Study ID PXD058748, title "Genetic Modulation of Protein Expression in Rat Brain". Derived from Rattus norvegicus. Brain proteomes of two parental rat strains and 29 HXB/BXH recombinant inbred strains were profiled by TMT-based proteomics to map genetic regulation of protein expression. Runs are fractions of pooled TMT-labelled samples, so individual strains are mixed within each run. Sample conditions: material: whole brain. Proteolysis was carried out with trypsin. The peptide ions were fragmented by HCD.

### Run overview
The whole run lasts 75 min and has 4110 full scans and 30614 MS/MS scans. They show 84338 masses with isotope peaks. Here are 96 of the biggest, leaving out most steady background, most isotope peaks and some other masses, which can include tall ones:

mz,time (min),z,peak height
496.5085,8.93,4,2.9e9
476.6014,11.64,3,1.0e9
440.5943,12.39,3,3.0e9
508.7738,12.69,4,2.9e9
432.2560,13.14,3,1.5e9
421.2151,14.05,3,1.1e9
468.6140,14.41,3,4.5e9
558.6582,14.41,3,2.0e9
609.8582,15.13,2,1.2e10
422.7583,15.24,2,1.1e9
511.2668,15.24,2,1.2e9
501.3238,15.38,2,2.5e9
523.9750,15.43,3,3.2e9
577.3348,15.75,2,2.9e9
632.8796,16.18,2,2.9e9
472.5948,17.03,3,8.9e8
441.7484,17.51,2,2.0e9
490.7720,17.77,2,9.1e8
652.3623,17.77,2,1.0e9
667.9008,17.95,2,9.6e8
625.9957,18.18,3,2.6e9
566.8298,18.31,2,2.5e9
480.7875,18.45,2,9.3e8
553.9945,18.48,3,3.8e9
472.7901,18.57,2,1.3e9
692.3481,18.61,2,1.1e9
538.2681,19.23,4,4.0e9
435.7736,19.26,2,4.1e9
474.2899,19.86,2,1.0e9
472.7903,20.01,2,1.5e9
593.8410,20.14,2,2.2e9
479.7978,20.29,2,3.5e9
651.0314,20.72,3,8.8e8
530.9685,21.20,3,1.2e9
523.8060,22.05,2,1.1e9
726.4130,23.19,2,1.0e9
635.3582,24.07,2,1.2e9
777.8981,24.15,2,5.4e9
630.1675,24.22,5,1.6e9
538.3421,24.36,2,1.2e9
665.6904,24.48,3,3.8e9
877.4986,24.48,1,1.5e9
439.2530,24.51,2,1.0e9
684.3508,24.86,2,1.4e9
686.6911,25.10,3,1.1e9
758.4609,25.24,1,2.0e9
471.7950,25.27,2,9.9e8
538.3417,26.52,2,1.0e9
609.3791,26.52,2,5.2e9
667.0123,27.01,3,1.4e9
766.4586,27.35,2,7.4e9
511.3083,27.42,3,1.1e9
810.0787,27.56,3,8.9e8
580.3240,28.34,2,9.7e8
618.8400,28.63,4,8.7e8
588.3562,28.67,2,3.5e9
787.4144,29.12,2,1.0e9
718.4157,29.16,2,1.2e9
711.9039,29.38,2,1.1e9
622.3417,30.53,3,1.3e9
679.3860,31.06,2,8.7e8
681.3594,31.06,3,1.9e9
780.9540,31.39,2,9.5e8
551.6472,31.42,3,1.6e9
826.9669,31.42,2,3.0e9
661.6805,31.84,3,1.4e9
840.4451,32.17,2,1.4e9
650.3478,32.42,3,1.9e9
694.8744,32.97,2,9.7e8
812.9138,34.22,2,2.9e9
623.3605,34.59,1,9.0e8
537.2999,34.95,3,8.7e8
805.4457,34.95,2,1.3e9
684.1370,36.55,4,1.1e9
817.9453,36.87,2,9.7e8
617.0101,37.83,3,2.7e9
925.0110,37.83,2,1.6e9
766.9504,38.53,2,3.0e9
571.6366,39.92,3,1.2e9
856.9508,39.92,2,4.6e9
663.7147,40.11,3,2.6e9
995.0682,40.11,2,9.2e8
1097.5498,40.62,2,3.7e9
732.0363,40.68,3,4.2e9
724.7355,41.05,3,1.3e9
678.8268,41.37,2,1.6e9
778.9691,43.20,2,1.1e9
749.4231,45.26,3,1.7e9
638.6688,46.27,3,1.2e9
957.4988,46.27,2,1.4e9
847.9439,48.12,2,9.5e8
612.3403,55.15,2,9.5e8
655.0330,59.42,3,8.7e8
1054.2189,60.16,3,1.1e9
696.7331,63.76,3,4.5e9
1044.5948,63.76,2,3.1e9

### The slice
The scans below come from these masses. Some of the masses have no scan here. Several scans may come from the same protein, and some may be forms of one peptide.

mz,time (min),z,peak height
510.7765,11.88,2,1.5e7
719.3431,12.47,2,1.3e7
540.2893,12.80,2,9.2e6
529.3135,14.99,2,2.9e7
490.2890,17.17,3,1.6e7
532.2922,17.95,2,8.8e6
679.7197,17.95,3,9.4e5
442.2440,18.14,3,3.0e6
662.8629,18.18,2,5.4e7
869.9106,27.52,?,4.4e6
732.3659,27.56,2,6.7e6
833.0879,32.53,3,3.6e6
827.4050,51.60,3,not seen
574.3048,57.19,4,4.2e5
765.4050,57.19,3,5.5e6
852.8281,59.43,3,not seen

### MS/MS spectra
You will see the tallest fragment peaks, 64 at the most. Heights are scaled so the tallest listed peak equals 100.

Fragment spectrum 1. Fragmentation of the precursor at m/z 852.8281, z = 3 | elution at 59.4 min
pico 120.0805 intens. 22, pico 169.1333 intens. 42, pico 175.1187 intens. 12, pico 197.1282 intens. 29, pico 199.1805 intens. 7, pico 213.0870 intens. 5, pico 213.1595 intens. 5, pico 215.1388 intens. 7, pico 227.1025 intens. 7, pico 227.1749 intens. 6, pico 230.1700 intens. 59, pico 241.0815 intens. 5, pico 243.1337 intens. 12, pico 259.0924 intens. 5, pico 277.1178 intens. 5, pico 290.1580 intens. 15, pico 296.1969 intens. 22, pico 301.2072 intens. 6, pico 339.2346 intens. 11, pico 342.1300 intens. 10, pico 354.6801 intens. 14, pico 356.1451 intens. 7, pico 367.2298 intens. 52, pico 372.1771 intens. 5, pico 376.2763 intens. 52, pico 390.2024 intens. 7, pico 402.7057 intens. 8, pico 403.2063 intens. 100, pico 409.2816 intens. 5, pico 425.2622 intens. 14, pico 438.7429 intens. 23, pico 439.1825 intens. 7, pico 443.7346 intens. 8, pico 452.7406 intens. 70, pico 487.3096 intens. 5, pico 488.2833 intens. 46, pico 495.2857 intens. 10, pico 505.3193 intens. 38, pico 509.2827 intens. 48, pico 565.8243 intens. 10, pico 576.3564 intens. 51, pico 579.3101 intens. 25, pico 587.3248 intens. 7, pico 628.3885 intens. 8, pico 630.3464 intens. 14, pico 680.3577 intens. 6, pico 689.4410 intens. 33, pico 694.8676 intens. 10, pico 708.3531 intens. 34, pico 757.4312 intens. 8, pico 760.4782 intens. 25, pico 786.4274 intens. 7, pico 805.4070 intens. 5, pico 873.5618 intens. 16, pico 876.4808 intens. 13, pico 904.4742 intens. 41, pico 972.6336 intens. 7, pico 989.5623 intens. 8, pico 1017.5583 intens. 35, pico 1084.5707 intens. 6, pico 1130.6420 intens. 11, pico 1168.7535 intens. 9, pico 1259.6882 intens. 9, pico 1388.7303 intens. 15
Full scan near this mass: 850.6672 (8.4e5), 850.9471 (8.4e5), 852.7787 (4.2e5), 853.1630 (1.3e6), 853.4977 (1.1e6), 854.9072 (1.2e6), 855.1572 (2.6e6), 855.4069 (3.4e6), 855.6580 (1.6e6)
Fragment matches: 403.21 b5^2+, 452.74 b6^2+, 230.17 tag ion, 376.28 y1, 367.23 b1, 576.36 y3, 509.28 b7^2+, 169.13 internal PV-CO, 904.47 b6, 505.32 y2, 1017.56 b7, 708.35 b4, 689.44 y4, 197.13 internal PV, 760.48 y5, 579.31 b3, 296.20 internal PVV, 873.56 y6, 290.16 b3^2+, 1388.73 b10, 354.68 b4^2+, 630.35 b9^2+, 876.48 a6, 243.13 internal LE, 339.23 a1, 1130.64 b8, 565.82 b8^2+, 694.87 b10^2+, 342.13 internal PDE, 1168.75 y9, 1259.69 b9, 989.56 a7, 443.73 b6-H2O^2+, 356.15 internal EEP, 972.63 y7, 199.18 internal LL-CO, 439.18 internal PDEP, 215.14 internal LE-CO, 227.10 internal EP, 227.17 internal LL, 680.36 a4, 241.08 internal EE-H2O, 487.31 y2-H2O, 213.16 internal VL, 259.09 internal EE, 805.41 b5, 372.18 internal LEE, 409.28 internal PVVL, 213.09 internal PD
Peptide: (+229.16)-HPDEPVLLEEPVVLALAEK(+229.16) (0.99)
From: Aldo-keto reductase family 1 member A1 (Akr1a1, P51635)

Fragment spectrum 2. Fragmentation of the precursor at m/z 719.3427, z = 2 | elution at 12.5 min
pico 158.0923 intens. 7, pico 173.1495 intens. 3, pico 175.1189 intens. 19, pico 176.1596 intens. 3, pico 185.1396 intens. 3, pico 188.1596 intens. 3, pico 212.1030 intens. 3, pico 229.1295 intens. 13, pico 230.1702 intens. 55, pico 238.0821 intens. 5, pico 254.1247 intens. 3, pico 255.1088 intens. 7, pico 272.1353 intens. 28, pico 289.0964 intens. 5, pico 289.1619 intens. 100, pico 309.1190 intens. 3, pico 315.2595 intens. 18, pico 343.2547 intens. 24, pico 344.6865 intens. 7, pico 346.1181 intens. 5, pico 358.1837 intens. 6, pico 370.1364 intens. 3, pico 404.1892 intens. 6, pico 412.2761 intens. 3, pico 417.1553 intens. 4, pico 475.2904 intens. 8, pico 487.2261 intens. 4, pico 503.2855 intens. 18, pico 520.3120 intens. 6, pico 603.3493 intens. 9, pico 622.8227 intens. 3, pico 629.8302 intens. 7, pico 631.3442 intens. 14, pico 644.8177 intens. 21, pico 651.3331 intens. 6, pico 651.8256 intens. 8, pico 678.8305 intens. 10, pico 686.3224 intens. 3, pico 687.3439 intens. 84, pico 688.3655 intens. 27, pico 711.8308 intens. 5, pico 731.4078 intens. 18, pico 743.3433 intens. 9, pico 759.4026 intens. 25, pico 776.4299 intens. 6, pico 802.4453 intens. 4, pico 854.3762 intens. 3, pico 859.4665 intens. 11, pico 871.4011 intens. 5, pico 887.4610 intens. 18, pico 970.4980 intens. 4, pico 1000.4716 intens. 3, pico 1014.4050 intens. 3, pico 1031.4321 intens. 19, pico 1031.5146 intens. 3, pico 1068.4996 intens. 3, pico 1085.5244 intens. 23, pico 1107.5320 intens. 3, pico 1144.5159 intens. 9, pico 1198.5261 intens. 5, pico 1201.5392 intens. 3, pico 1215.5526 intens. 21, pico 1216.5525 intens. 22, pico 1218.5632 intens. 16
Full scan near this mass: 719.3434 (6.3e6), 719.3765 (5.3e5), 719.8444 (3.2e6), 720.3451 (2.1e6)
Fragment matches: 289.16 y2, 687.34 p-CH4SO^2+, 230.17 tag ion, 272.14 y2-NH3, 688.37 b4, 759.40 b5, 343.25 b1, 1085.52 b8-CH4SO, 1031.43 y9-CH4SO, 175.12 y1, 315.26 a1, 731.41 a5, 887.46 b6, 503.29 b2, 631.34 b3, 859.47 a6, 743.34 y7-CH4SO, 603.35 a3, 475.29 a2, 158.09 y1-NH3, 404.19 y3, 871.40 y8-CH4SO, 346.12 internal C(+57.02)QG, 417.16 internal C(+57.02)QGA, 487.23 y4-CH4SO, 970.50 b7-CH4SO, 686.32 y6-CH4SO
Peptide: (+229.16)-LC(+57.02)QGAQM(+15.99)DNR (0.99)
From: Nuclear receptor coactivator 7 (Ncoa7, F1LWN1)

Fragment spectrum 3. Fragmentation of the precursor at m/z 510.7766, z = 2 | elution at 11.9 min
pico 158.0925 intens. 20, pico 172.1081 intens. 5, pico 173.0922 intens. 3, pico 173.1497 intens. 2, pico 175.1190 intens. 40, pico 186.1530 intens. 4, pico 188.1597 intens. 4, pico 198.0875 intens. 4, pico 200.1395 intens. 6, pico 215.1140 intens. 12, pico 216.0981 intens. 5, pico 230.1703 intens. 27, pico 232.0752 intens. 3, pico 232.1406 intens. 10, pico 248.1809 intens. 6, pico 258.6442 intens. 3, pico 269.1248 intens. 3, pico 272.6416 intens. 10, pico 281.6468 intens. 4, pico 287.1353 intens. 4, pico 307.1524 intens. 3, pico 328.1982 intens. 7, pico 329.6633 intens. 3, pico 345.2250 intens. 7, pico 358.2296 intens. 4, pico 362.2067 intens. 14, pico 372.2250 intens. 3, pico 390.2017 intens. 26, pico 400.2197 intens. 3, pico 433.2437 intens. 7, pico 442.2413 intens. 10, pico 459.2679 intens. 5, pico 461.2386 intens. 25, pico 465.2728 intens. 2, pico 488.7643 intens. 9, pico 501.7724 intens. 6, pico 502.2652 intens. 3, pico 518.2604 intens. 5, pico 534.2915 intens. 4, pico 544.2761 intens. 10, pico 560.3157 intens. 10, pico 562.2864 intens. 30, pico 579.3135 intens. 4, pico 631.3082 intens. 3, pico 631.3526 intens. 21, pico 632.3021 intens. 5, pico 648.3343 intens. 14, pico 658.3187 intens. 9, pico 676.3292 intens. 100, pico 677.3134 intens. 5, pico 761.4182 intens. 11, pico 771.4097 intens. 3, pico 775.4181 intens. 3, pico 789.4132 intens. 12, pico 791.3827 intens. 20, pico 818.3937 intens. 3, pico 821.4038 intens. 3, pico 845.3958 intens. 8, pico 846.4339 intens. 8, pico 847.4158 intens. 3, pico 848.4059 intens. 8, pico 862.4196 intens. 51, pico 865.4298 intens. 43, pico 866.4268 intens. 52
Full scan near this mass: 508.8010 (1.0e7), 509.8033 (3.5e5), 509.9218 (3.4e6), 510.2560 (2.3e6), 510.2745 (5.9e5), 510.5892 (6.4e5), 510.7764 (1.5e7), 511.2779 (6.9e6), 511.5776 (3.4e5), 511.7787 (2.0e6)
Fragment matches: 676.33 b4, 175.12 y1, 562.29 b3, 230.17 tag ion, 390.20 b1, 461.24 b2, 631.35 y6, 158.09 y1-NH3, 648.33 a4, 362.21 a1, 789.41 b5, 215.11 y2-NH3, 761.42 a5, 544.28 b3-H2O, 442.24 y4-NH3, 560.32 y5, 232.14 y2, 658.32 b4-H2O, 846.43 b6, 433.24 a2, 328.20 y3-NH3, 345.23 y3, 501.77 p-H2O^2+, 216.10 internal TN, 459.27 y4, 198.09 internal TN-H2O, 534.29 a3, 287.14 internal ATN, 173.09 internal AT, 400.22 internal ATNI, 502.27 p-NH3^2+, 771.41 b5-H2O, 269.12 internal ATN-H2O
Peptide: (+229.16)-C(+57.02)ATNIGR (0.99)
From: AP-3 complex subunit beta (Ap3b2, A0ABK0LE23)

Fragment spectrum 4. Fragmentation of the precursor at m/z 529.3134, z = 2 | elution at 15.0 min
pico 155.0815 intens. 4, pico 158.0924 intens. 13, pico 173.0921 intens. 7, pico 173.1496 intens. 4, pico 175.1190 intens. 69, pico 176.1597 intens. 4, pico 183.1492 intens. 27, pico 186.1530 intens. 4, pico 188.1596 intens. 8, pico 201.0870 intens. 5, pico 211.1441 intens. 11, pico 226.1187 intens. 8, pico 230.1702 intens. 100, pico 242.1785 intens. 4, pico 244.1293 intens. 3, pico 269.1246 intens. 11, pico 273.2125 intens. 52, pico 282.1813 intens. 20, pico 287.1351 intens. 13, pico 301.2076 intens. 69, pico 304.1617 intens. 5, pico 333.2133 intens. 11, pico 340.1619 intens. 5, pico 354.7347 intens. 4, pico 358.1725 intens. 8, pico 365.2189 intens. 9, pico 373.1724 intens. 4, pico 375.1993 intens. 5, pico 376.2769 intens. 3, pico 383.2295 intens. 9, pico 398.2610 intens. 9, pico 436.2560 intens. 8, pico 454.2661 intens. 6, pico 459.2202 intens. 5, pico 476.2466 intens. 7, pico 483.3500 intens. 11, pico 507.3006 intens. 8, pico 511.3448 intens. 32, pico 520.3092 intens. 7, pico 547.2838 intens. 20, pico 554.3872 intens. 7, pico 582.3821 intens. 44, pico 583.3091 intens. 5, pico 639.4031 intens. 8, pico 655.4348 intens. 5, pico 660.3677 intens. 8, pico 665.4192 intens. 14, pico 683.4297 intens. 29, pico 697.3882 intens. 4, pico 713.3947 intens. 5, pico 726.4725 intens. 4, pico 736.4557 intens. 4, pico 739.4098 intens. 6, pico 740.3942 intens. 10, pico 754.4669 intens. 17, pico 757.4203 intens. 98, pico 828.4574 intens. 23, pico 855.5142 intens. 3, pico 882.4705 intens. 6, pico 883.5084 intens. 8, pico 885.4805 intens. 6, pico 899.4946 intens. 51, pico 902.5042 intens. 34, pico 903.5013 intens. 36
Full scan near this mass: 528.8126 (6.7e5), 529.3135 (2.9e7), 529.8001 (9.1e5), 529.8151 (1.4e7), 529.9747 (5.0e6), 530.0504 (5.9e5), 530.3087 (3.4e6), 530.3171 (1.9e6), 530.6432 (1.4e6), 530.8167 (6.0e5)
Fragment matches: 230.17 tag ion, 757.42 y7, 175.12 y1, 301.21 b1, 273.21 a1, 582.38 b4, 511.34 b3, 683.43 b5, 183.15 internal PI-CO, 282.18 internal PIA, 547.28 y5, 754.47 b6, 665.42 b5-H2O, 158.09 y1-NH3, 287.14 y2-NH3, 211.14 internal PI, 483.35 a3, 740.39 y7-NH3, 383.23 internal PIAT, 398.26 b2, 660.37 y6, 358.17 y3-NH3, 226.12 internal ATA-H2O, 883.51 b7, 173.09 internal AT, 520.31 p-H2O^2+, 476.25 y4, 554.39 a4, 739.41 y7-H2O, 454.27 internal PIATA, 375.20 y3, 583.31 internal PIATAE, 655.43 a5, 201.09 internal AE, 304.16 y2, 459.22 y4-NH3, 726.47 a6, 736.46 b6-H2O, 373.17 internal ATAE, 155.08 internal AT-H2O, 855.51 a7, 244.13 internal ATA
Peptide: (+229.16)-APIATAER (0.99)
From: Protein kinase C-binding protein NELL2 (Nell2, Q62918)

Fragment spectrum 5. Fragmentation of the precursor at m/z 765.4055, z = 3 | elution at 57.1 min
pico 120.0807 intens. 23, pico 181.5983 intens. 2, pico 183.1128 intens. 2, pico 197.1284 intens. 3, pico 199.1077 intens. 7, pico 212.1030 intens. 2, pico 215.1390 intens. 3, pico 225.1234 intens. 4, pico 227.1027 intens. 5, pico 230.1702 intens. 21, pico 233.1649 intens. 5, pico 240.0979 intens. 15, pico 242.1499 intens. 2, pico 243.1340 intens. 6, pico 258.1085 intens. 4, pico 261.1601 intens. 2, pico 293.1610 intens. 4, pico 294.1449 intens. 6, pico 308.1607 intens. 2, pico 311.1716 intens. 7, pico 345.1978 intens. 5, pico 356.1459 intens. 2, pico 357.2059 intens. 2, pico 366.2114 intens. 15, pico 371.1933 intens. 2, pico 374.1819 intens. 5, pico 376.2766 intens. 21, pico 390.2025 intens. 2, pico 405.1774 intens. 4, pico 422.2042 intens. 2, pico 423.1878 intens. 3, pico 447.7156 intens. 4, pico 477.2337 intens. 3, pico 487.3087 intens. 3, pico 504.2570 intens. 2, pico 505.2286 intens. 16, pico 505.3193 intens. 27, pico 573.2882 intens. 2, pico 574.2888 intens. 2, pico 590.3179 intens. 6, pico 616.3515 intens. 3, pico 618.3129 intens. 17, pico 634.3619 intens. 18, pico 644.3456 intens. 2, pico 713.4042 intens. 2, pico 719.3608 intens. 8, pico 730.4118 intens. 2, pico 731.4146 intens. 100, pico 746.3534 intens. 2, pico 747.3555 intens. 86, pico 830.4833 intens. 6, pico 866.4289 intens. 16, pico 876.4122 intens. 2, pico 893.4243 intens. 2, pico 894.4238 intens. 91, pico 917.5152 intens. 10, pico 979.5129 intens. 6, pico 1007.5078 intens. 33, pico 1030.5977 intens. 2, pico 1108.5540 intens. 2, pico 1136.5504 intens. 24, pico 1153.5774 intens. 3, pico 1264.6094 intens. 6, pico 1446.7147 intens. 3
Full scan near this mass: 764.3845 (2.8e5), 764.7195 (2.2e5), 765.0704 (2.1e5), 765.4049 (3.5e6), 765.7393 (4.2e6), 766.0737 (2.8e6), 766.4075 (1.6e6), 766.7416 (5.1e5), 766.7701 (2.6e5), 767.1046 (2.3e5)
Fragment matches: 731.41 y4, 894.42 b5, 747.36 b4, 1007.51 b6, 505.32 y2, 1136.55 b7, 120.08 immonium F, 230.17 tag ion, 376.28 y1, 634.36 y3, 618.31 b3, 505.23 b2, 866.43 a5, 240.10 internal EQ-H2O, 366.21 y4^2+, 917.52 y6, 719.36 a4, 199.11 internal PE-CO, 830.48 y5, 1264.61 b8, 590.32 a3, 979.51 a6, 243.13 internal LE, 233.16 internal FI-CO, 227.10 internal PE, 345.20 b1, 258.11 internal EQ, 225.12 internal LE-H2O, 616.35 y3-H2O, 197.13 internal VP, 215.14 internal LE-CO, 477.23 a2, 487.31 y2-H2O, 1446.71 b10-H2O, 713.40 y4-H2O, 876.41 b5-H2O, 1030.60 y7, 1108.55 a7, 261.16 internal FI, 371.19 internal IEQ, 357.21 y4-H2O^2+, 390.20 internal LEF, 356.15 internal PEE, 242.15 internal QL
Peptide: (+229.16)-DC(+57.02)LEFIEQLSVPEEK(+229.16) (0.99)
From: TBC1 domain family member 23 (Tbc1d23, D4AAH9)

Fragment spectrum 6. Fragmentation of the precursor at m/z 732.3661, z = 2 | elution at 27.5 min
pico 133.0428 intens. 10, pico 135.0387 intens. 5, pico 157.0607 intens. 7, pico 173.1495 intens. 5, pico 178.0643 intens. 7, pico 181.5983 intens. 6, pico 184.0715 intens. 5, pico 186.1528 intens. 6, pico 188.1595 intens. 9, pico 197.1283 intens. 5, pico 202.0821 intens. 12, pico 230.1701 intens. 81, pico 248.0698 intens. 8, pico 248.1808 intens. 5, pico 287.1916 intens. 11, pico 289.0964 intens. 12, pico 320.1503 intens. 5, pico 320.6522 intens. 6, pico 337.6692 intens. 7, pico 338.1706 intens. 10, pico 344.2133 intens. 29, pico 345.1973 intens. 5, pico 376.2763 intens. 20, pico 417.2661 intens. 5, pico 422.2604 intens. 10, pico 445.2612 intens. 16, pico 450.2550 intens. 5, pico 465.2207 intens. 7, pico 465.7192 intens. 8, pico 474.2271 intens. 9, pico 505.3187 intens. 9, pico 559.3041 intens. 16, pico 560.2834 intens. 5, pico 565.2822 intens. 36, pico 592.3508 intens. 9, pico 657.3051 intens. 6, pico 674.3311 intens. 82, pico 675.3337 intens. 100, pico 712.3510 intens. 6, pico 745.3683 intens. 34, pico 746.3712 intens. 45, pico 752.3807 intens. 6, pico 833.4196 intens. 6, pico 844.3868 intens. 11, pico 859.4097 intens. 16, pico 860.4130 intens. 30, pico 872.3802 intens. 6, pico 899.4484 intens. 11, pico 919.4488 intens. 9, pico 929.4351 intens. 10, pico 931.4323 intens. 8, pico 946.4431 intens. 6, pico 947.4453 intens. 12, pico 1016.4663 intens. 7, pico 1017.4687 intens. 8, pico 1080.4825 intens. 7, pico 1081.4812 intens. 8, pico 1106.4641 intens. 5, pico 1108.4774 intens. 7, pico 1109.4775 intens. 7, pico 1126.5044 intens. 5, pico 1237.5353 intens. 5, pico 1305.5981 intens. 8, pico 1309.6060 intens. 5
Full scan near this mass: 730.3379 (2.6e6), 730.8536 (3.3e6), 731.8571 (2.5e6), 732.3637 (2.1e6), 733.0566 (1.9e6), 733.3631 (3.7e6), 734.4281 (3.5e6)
Fragment matches: 230.17 tag ion, 565.28 b3, 376.28 y1, 287.19 b1, 844.39 a5, 899.45 y5, 133.04 immonium C(cam), 422.26 a2, 592.35 y3, 505.32 y2, 752.38 y4, 712.35 b4, 872.38 b5, 450.26 b2
Peptide: (+229.16)-GYDFC(+57.02)SEK(+229.16) (0.90)
From: Protein kinase C-binding protein NELL2 (Nell2, Q62918)

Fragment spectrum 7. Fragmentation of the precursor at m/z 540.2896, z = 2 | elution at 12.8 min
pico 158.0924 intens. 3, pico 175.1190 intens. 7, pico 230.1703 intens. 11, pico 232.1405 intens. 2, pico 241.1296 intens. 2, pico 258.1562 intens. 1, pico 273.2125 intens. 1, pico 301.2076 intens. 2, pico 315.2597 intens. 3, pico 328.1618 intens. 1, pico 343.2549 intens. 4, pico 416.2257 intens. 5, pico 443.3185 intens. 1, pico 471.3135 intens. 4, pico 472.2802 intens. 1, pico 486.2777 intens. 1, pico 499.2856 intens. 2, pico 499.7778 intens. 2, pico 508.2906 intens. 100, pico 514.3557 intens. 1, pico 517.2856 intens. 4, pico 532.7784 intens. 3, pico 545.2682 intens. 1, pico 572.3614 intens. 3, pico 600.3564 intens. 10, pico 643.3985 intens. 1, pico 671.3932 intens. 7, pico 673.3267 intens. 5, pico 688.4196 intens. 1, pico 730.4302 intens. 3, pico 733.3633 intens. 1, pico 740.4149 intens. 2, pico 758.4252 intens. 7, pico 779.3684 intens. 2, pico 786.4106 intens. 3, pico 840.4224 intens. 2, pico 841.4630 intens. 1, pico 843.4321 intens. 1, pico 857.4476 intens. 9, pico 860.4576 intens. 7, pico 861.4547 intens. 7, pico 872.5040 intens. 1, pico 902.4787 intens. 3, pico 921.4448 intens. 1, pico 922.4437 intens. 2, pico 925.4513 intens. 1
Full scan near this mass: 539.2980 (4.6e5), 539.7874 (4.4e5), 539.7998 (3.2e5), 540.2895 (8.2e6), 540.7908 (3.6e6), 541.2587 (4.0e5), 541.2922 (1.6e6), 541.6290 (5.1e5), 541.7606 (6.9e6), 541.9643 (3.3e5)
Fragment matches: 508.29 p-CH4SO^2+, 230.17 tag ion, 600.36 b3, 758.43 b5, 175.12 y1, 671.39 b4, 416.23 y4-CH4SO, 673.33 y6-CH4SO, 471.31 b2, 343.25 b1, 730.43 a5, 572.36 a3, 158.09 y1-NH3, 315.26 a1, 740.41 b5-H2O, 545.27 y5-CH4SO, 841.46 b6-CH4SO, 258.16 y2-CH4SO, 643.40 a4, 443.32 a2
Peptide: (+229.16)-LQEASM(+15.99)R (0.99)
From: RAB GTPase activating protein 1-like (Rabgap1l, A0A8I6AXS5)

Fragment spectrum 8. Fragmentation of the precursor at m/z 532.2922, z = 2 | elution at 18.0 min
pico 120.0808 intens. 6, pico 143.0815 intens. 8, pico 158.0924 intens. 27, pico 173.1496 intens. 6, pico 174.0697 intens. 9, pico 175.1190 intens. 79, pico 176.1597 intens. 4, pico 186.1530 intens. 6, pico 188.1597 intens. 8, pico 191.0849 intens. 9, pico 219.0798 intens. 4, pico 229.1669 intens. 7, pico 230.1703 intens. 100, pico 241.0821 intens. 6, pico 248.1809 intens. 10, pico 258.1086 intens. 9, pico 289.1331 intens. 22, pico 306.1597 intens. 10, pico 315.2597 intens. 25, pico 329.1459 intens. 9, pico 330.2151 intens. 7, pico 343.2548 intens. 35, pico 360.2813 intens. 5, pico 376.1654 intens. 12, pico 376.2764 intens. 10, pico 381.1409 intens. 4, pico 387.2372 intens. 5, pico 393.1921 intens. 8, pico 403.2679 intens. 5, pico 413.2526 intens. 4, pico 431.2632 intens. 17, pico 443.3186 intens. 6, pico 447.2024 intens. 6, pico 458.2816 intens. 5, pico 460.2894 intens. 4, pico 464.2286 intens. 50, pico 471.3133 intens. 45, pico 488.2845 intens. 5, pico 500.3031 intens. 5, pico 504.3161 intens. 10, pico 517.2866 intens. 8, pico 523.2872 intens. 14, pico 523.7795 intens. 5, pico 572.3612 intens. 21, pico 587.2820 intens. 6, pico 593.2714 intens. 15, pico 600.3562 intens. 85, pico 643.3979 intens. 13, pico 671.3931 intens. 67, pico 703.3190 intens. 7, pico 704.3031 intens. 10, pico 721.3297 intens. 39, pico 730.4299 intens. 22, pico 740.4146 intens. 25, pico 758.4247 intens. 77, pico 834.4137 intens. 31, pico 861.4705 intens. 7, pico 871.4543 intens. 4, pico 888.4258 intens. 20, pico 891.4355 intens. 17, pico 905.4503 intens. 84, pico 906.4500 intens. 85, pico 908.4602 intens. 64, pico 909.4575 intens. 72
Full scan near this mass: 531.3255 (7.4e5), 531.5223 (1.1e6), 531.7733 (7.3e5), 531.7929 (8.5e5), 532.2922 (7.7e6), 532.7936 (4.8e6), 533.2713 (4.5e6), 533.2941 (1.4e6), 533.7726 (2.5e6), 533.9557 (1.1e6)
Compared with scan 7, the neutral mass is about 15.99 Da lighter. Shared peaks include that scan's b1, b2, b3, b4, b5 and y1.
Fragment matches: 230.17 tag ion, 600.36 b3, 175.12 y1, 758.42 b5, 671.39 b4, 464.23 y4, 471.31 b2, 721.33 y6, 343.25 b1, 158.09 y1-NH3, 740.41 b5-H2O, 315.26 a1, 289.13 y2-NH3, 730.43 a5, 572.36 a3, 593.27 y5, 523.29 p-H2O^2+, 643.40 a4, 376.17 y3-NH3, 704.30 y6-NH3, 306.16 y2, 258.11 internal QE, 329.15 internal QEA, 191.08 internal SM-CO, 393.19 y3, 703.32 y6-H2O, 447.20 y4-NH3, 443.32 a2, 523.78 p-NH3^2+, 871.45 b6-H2O, 219.08 internal SM
Peptide: (+229.16)-LQEASMR (0.99)
From: RAB GTPase activating protein 1-like (Rabgap1l, A0A8I6AXS5)

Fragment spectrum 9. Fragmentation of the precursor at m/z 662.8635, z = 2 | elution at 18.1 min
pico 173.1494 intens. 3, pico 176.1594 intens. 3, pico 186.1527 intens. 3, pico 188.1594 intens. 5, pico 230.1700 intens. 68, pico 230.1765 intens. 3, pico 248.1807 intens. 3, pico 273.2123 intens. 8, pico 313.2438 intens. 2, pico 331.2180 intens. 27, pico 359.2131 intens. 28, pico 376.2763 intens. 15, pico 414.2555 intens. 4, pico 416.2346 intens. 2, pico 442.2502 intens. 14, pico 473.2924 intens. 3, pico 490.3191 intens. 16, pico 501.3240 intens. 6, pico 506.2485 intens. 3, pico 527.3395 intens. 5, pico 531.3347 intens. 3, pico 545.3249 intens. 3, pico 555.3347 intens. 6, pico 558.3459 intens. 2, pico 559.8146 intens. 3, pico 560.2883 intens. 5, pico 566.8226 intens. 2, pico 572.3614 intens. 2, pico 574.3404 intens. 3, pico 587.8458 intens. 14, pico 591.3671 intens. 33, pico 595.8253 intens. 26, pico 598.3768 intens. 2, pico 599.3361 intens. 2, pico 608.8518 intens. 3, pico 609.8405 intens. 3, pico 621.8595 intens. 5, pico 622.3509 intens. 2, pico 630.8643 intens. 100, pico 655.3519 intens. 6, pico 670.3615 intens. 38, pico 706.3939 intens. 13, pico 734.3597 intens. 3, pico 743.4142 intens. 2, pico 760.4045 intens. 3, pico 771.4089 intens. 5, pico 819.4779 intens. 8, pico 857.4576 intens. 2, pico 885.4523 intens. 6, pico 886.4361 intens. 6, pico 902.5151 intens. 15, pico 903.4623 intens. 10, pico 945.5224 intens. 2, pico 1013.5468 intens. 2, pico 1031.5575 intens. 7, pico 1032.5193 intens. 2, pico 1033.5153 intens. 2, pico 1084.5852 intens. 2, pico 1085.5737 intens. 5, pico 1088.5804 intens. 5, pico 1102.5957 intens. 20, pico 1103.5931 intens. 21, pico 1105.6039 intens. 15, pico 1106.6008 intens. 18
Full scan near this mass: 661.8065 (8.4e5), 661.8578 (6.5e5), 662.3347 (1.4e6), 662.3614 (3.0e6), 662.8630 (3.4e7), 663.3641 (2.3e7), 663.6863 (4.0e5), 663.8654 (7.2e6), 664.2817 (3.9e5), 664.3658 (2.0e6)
Fragment matches: 630.86 p-CH4SO^2+, 230.17 tag ion, 670.36 b4-CH4SO, 591.37 y3, 359.21 b1, 331.22 a1, 490.32 y2, 376.28 y1, 902.52 y6-CH4SO, 442.25 b2-CH4SO, 706.39 y4, 819.48 y5, 885.45 b6-CH4SO, 555.33 b3-CH4SO, 771.41 b5-CH4SO, 473.29 y2-NH3, 506.25 b2, 734.36 b4, 574.34 y3-NH3
Peptide: (+229.16)-EM(+15.99)LDTNK(+229.16) (0.99)
From: AP-3 complex subunit beta (Ap3b2, A0ABK0LE23)

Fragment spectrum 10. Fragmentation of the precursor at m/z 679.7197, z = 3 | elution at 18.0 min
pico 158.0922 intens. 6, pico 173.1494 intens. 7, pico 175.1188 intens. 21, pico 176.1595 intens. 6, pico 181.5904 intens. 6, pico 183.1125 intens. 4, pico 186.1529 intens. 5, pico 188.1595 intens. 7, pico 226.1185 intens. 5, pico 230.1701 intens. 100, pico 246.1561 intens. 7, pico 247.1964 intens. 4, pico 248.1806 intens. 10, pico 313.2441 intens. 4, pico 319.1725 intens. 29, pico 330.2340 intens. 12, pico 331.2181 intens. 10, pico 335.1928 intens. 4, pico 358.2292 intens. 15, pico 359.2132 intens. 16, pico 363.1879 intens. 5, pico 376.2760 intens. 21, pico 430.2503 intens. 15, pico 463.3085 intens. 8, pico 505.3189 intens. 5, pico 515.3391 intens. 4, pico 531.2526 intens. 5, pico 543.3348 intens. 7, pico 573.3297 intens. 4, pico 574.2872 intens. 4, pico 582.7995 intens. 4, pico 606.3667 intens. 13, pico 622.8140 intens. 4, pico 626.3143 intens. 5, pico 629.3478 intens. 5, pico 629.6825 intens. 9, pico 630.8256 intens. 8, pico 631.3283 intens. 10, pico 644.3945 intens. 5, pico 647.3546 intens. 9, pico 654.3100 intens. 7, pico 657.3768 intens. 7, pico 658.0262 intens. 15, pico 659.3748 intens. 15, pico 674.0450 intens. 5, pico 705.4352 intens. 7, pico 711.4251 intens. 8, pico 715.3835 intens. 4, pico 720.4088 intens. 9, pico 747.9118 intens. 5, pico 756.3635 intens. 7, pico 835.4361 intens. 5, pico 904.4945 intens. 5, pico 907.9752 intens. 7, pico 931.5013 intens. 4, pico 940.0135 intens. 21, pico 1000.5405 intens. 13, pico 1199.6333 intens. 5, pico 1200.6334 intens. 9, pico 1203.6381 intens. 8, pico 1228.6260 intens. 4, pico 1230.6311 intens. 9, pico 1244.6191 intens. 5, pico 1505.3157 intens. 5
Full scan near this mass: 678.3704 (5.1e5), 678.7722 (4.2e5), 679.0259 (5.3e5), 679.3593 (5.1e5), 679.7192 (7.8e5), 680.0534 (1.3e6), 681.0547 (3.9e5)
Fragment matches: 230.17 tag ion, 376.28 y1, 359.21 b1, 659.37 b8^2+, 430.25 b2, 331.22 a1, 720.41 y4, 463.31 y2, 657.38 b4, 543.33 b3, 835.44 y5, 674.05 p-NH3^3+, 747.91 y9^2+, 515.34 a3
Peptide: (+229.16)-EAINTSK(+229.16)DQESK(+229.16) (0.99)
From: Synaptosomal-associated protein 29 (Snap29, Q9Z2P6)

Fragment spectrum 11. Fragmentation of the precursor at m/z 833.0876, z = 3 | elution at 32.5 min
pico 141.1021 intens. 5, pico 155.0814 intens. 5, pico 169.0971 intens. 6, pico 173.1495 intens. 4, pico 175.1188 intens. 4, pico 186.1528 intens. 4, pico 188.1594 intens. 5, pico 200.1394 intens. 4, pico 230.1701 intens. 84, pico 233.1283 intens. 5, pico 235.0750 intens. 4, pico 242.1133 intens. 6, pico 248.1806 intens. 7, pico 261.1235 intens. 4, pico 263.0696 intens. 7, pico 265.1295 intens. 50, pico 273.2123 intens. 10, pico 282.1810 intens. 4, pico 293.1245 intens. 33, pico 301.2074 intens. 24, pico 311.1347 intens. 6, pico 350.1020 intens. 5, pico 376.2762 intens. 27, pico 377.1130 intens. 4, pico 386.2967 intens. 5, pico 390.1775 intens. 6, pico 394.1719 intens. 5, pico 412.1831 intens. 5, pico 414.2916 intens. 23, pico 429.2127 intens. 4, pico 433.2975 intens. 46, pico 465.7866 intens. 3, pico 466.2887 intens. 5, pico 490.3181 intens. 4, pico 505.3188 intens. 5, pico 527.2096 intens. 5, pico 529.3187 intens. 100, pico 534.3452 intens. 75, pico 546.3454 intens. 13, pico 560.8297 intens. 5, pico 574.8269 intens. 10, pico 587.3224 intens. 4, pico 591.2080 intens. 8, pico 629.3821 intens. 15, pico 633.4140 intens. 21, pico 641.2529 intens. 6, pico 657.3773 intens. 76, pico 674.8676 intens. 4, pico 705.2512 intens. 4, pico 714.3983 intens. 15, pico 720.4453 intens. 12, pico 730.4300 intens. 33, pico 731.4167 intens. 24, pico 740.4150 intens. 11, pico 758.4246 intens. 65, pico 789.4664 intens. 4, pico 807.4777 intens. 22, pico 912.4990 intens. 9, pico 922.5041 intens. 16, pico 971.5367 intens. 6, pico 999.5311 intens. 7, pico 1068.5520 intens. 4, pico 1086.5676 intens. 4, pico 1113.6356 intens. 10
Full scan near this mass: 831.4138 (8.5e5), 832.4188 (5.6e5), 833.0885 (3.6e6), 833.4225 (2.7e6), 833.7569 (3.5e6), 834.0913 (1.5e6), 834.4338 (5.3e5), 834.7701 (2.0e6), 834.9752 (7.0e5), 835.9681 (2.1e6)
Fragment matches: 529.32 b3, 230.17 tag ion, 657.38 b4, 534.35 y3, 758.42 b5, 433.30 y2, 730.43 a5, 376.28 y1, 301.21 b1, 414.29 b2, 807.48 y6, 633.41 y4, 922.50 y7, 629.38 a4, 720.45 y5, 740.42 b5-H2O, 273.21 a1, 912.50 b7, 591.21 internal PGSSM(+15.99)D, 263.07 internal M(+15.99)D, 999.53 b8, 971.54 a8, 242.11 internal PGS, 386.30 a2, 155.08 internal PG, 350.10 internal SM(+15.99)D, 235.08 internal SM(+15.99), 377.11 internal M(+15.99)DN, 1068.55 b9-H2O, 1086.57 b9, 789.47 y6-H2O
Peptide: (+229.16)-ALDQTPGSSM(+15.99)DNLDSSVTGK(+229.16) (0.99)
From: Roundabout guidance receptor 2 (Robo2, A0ABK0KW91)

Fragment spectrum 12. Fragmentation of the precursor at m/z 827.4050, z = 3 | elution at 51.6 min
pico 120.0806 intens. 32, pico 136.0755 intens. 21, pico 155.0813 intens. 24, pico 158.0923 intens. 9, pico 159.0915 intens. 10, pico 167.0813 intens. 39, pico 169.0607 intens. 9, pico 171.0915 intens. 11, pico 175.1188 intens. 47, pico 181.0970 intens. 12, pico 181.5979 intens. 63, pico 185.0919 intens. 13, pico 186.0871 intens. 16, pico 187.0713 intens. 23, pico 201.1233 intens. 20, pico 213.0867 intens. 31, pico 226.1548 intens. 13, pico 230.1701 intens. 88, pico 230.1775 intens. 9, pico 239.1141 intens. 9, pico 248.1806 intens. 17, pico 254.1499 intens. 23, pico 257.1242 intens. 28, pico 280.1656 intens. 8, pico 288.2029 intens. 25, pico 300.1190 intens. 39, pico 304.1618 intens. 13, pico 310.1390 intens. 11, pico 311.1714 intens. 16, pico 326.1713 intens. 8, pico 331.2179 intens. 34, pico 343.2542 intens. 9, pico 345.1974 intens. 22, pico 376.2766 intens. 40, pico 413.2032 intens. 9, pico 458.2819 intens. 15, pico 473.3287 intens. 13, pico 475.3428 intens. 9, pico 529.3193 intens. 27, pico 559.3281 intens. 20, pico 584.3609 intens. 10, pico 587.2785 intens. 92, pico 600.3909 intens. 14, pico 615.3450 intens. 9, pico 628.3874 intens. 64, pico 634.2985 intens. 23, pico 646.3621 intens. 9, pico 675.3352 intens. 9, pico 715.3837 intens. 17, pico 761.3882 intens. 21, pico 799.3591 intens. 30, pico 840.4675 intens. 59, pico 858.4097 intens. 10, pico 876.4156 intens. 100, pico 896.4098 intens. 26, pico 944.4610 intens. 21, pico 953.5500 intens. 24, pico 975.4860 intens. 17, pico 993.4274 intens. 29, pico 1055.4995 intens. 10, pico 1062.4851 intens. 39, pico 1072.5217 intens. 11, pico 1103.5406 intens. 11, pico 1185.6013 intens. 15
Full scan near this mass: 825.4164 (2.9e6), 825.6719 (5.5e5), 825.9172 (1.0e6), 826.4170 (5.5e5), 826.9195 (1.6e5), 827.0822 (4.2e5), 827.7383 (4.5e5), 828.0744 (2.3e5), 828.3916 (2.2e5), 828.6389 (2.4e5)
Fragment matches: 876.42 b6, 230.17 tag ion, 175.12 y1, 288.20 y2, 634.30 y5, 345.20 b1, 944.46 y8-CH4SO, 761.39 b5, 559.33 b3, 975.49 b7, 458.28 b2, 1185.60 y10-CH4SO, 1103.54 b8, 1072.52 y9-CH4SO, 858.41 b6-H2O, 646.36 b4, 158.09 y1-NH3
Peptide: (+229.16)-DLTSDDVQQLQNM(+15.99)LGC(+57.02)ELR (0.99)
From: cGMP-dependent 3',5'-cyclic phosphodiesterase (Pde2a, Q01062)

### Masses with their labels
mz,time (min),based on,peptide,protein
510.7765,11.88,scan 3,(+229.16)-C(+57.02)ATNIGR,Ap3b2
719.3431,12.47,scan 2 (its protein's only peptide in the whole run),(+229.16)-LC(+57.02)QGAQM(+15.99)DNR,Ncoa7 (rests on one peptide)
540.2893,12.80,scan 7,(+229.16)-LQEASM(+15.99)R,Rabgap1l
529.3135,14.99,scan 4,(+229.16)-APIATAER,Nell2
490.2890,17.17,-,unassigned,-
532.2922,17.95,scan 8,(+229.16)-LQEASMR,Rabgap1l
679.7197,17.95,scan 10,(+229.16)-EAINTSK(+229.16)DQESK(+229.16),Snap29
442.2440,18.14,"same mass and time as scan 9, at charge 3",(+229.16)-EM(+15.99)LDTNK(+229.16),Ap3b2
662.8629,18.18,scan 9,(+229.16)-EM(+15.99)LDTNK(+229.16),Ap3b2
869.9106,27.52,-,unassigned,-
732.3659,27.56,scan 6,(+229.16)-GYDFC(+57.02)SEK(+229.16),Nell2
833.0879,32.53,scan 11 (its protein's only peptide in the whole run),(+229.16)-ALDQTPGSSM(+15.99)DNLDSSVTGK(+229.16),Robo2 (rests on one peptide)
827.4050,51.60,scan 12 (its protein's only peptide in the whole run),(+229.16)-DLTSDDVQQLQNM(+15.99)LGC(+57.02)ELR,Pde2a (rests on one peptide)
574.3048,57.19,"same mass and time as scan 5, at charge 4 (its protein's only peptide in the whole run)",(+229.16)-DC(+57.02)LEFIEQLSVPEEK(+229.16),Tbc1d23 (rests on one peptide)
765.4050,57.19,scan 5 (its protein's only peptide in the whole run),(+229.16)-DC(+57.02)LEFIEQLSVPEEK(+229.16),Tbc1d23 (rests on one peptide)
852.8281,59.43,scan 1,(+229.16)-HPDEPVLLEEPVVLALAEK(+229.16),Akr1a1

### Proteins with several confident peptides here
- Scans 3 and 9: 2 peptides of AP-3 complex subunit beta (Ap3b2, A0ABK0LE23). These scans cover residues 87-93 and 479-485 of its 1125 residues.
- Scans 4 and 6: 2 peptides of Protein kinase C-binding protein NELL2 (Nell2, Q62918). These scans cover residues 72-79 and 400-407 of its 819 residues.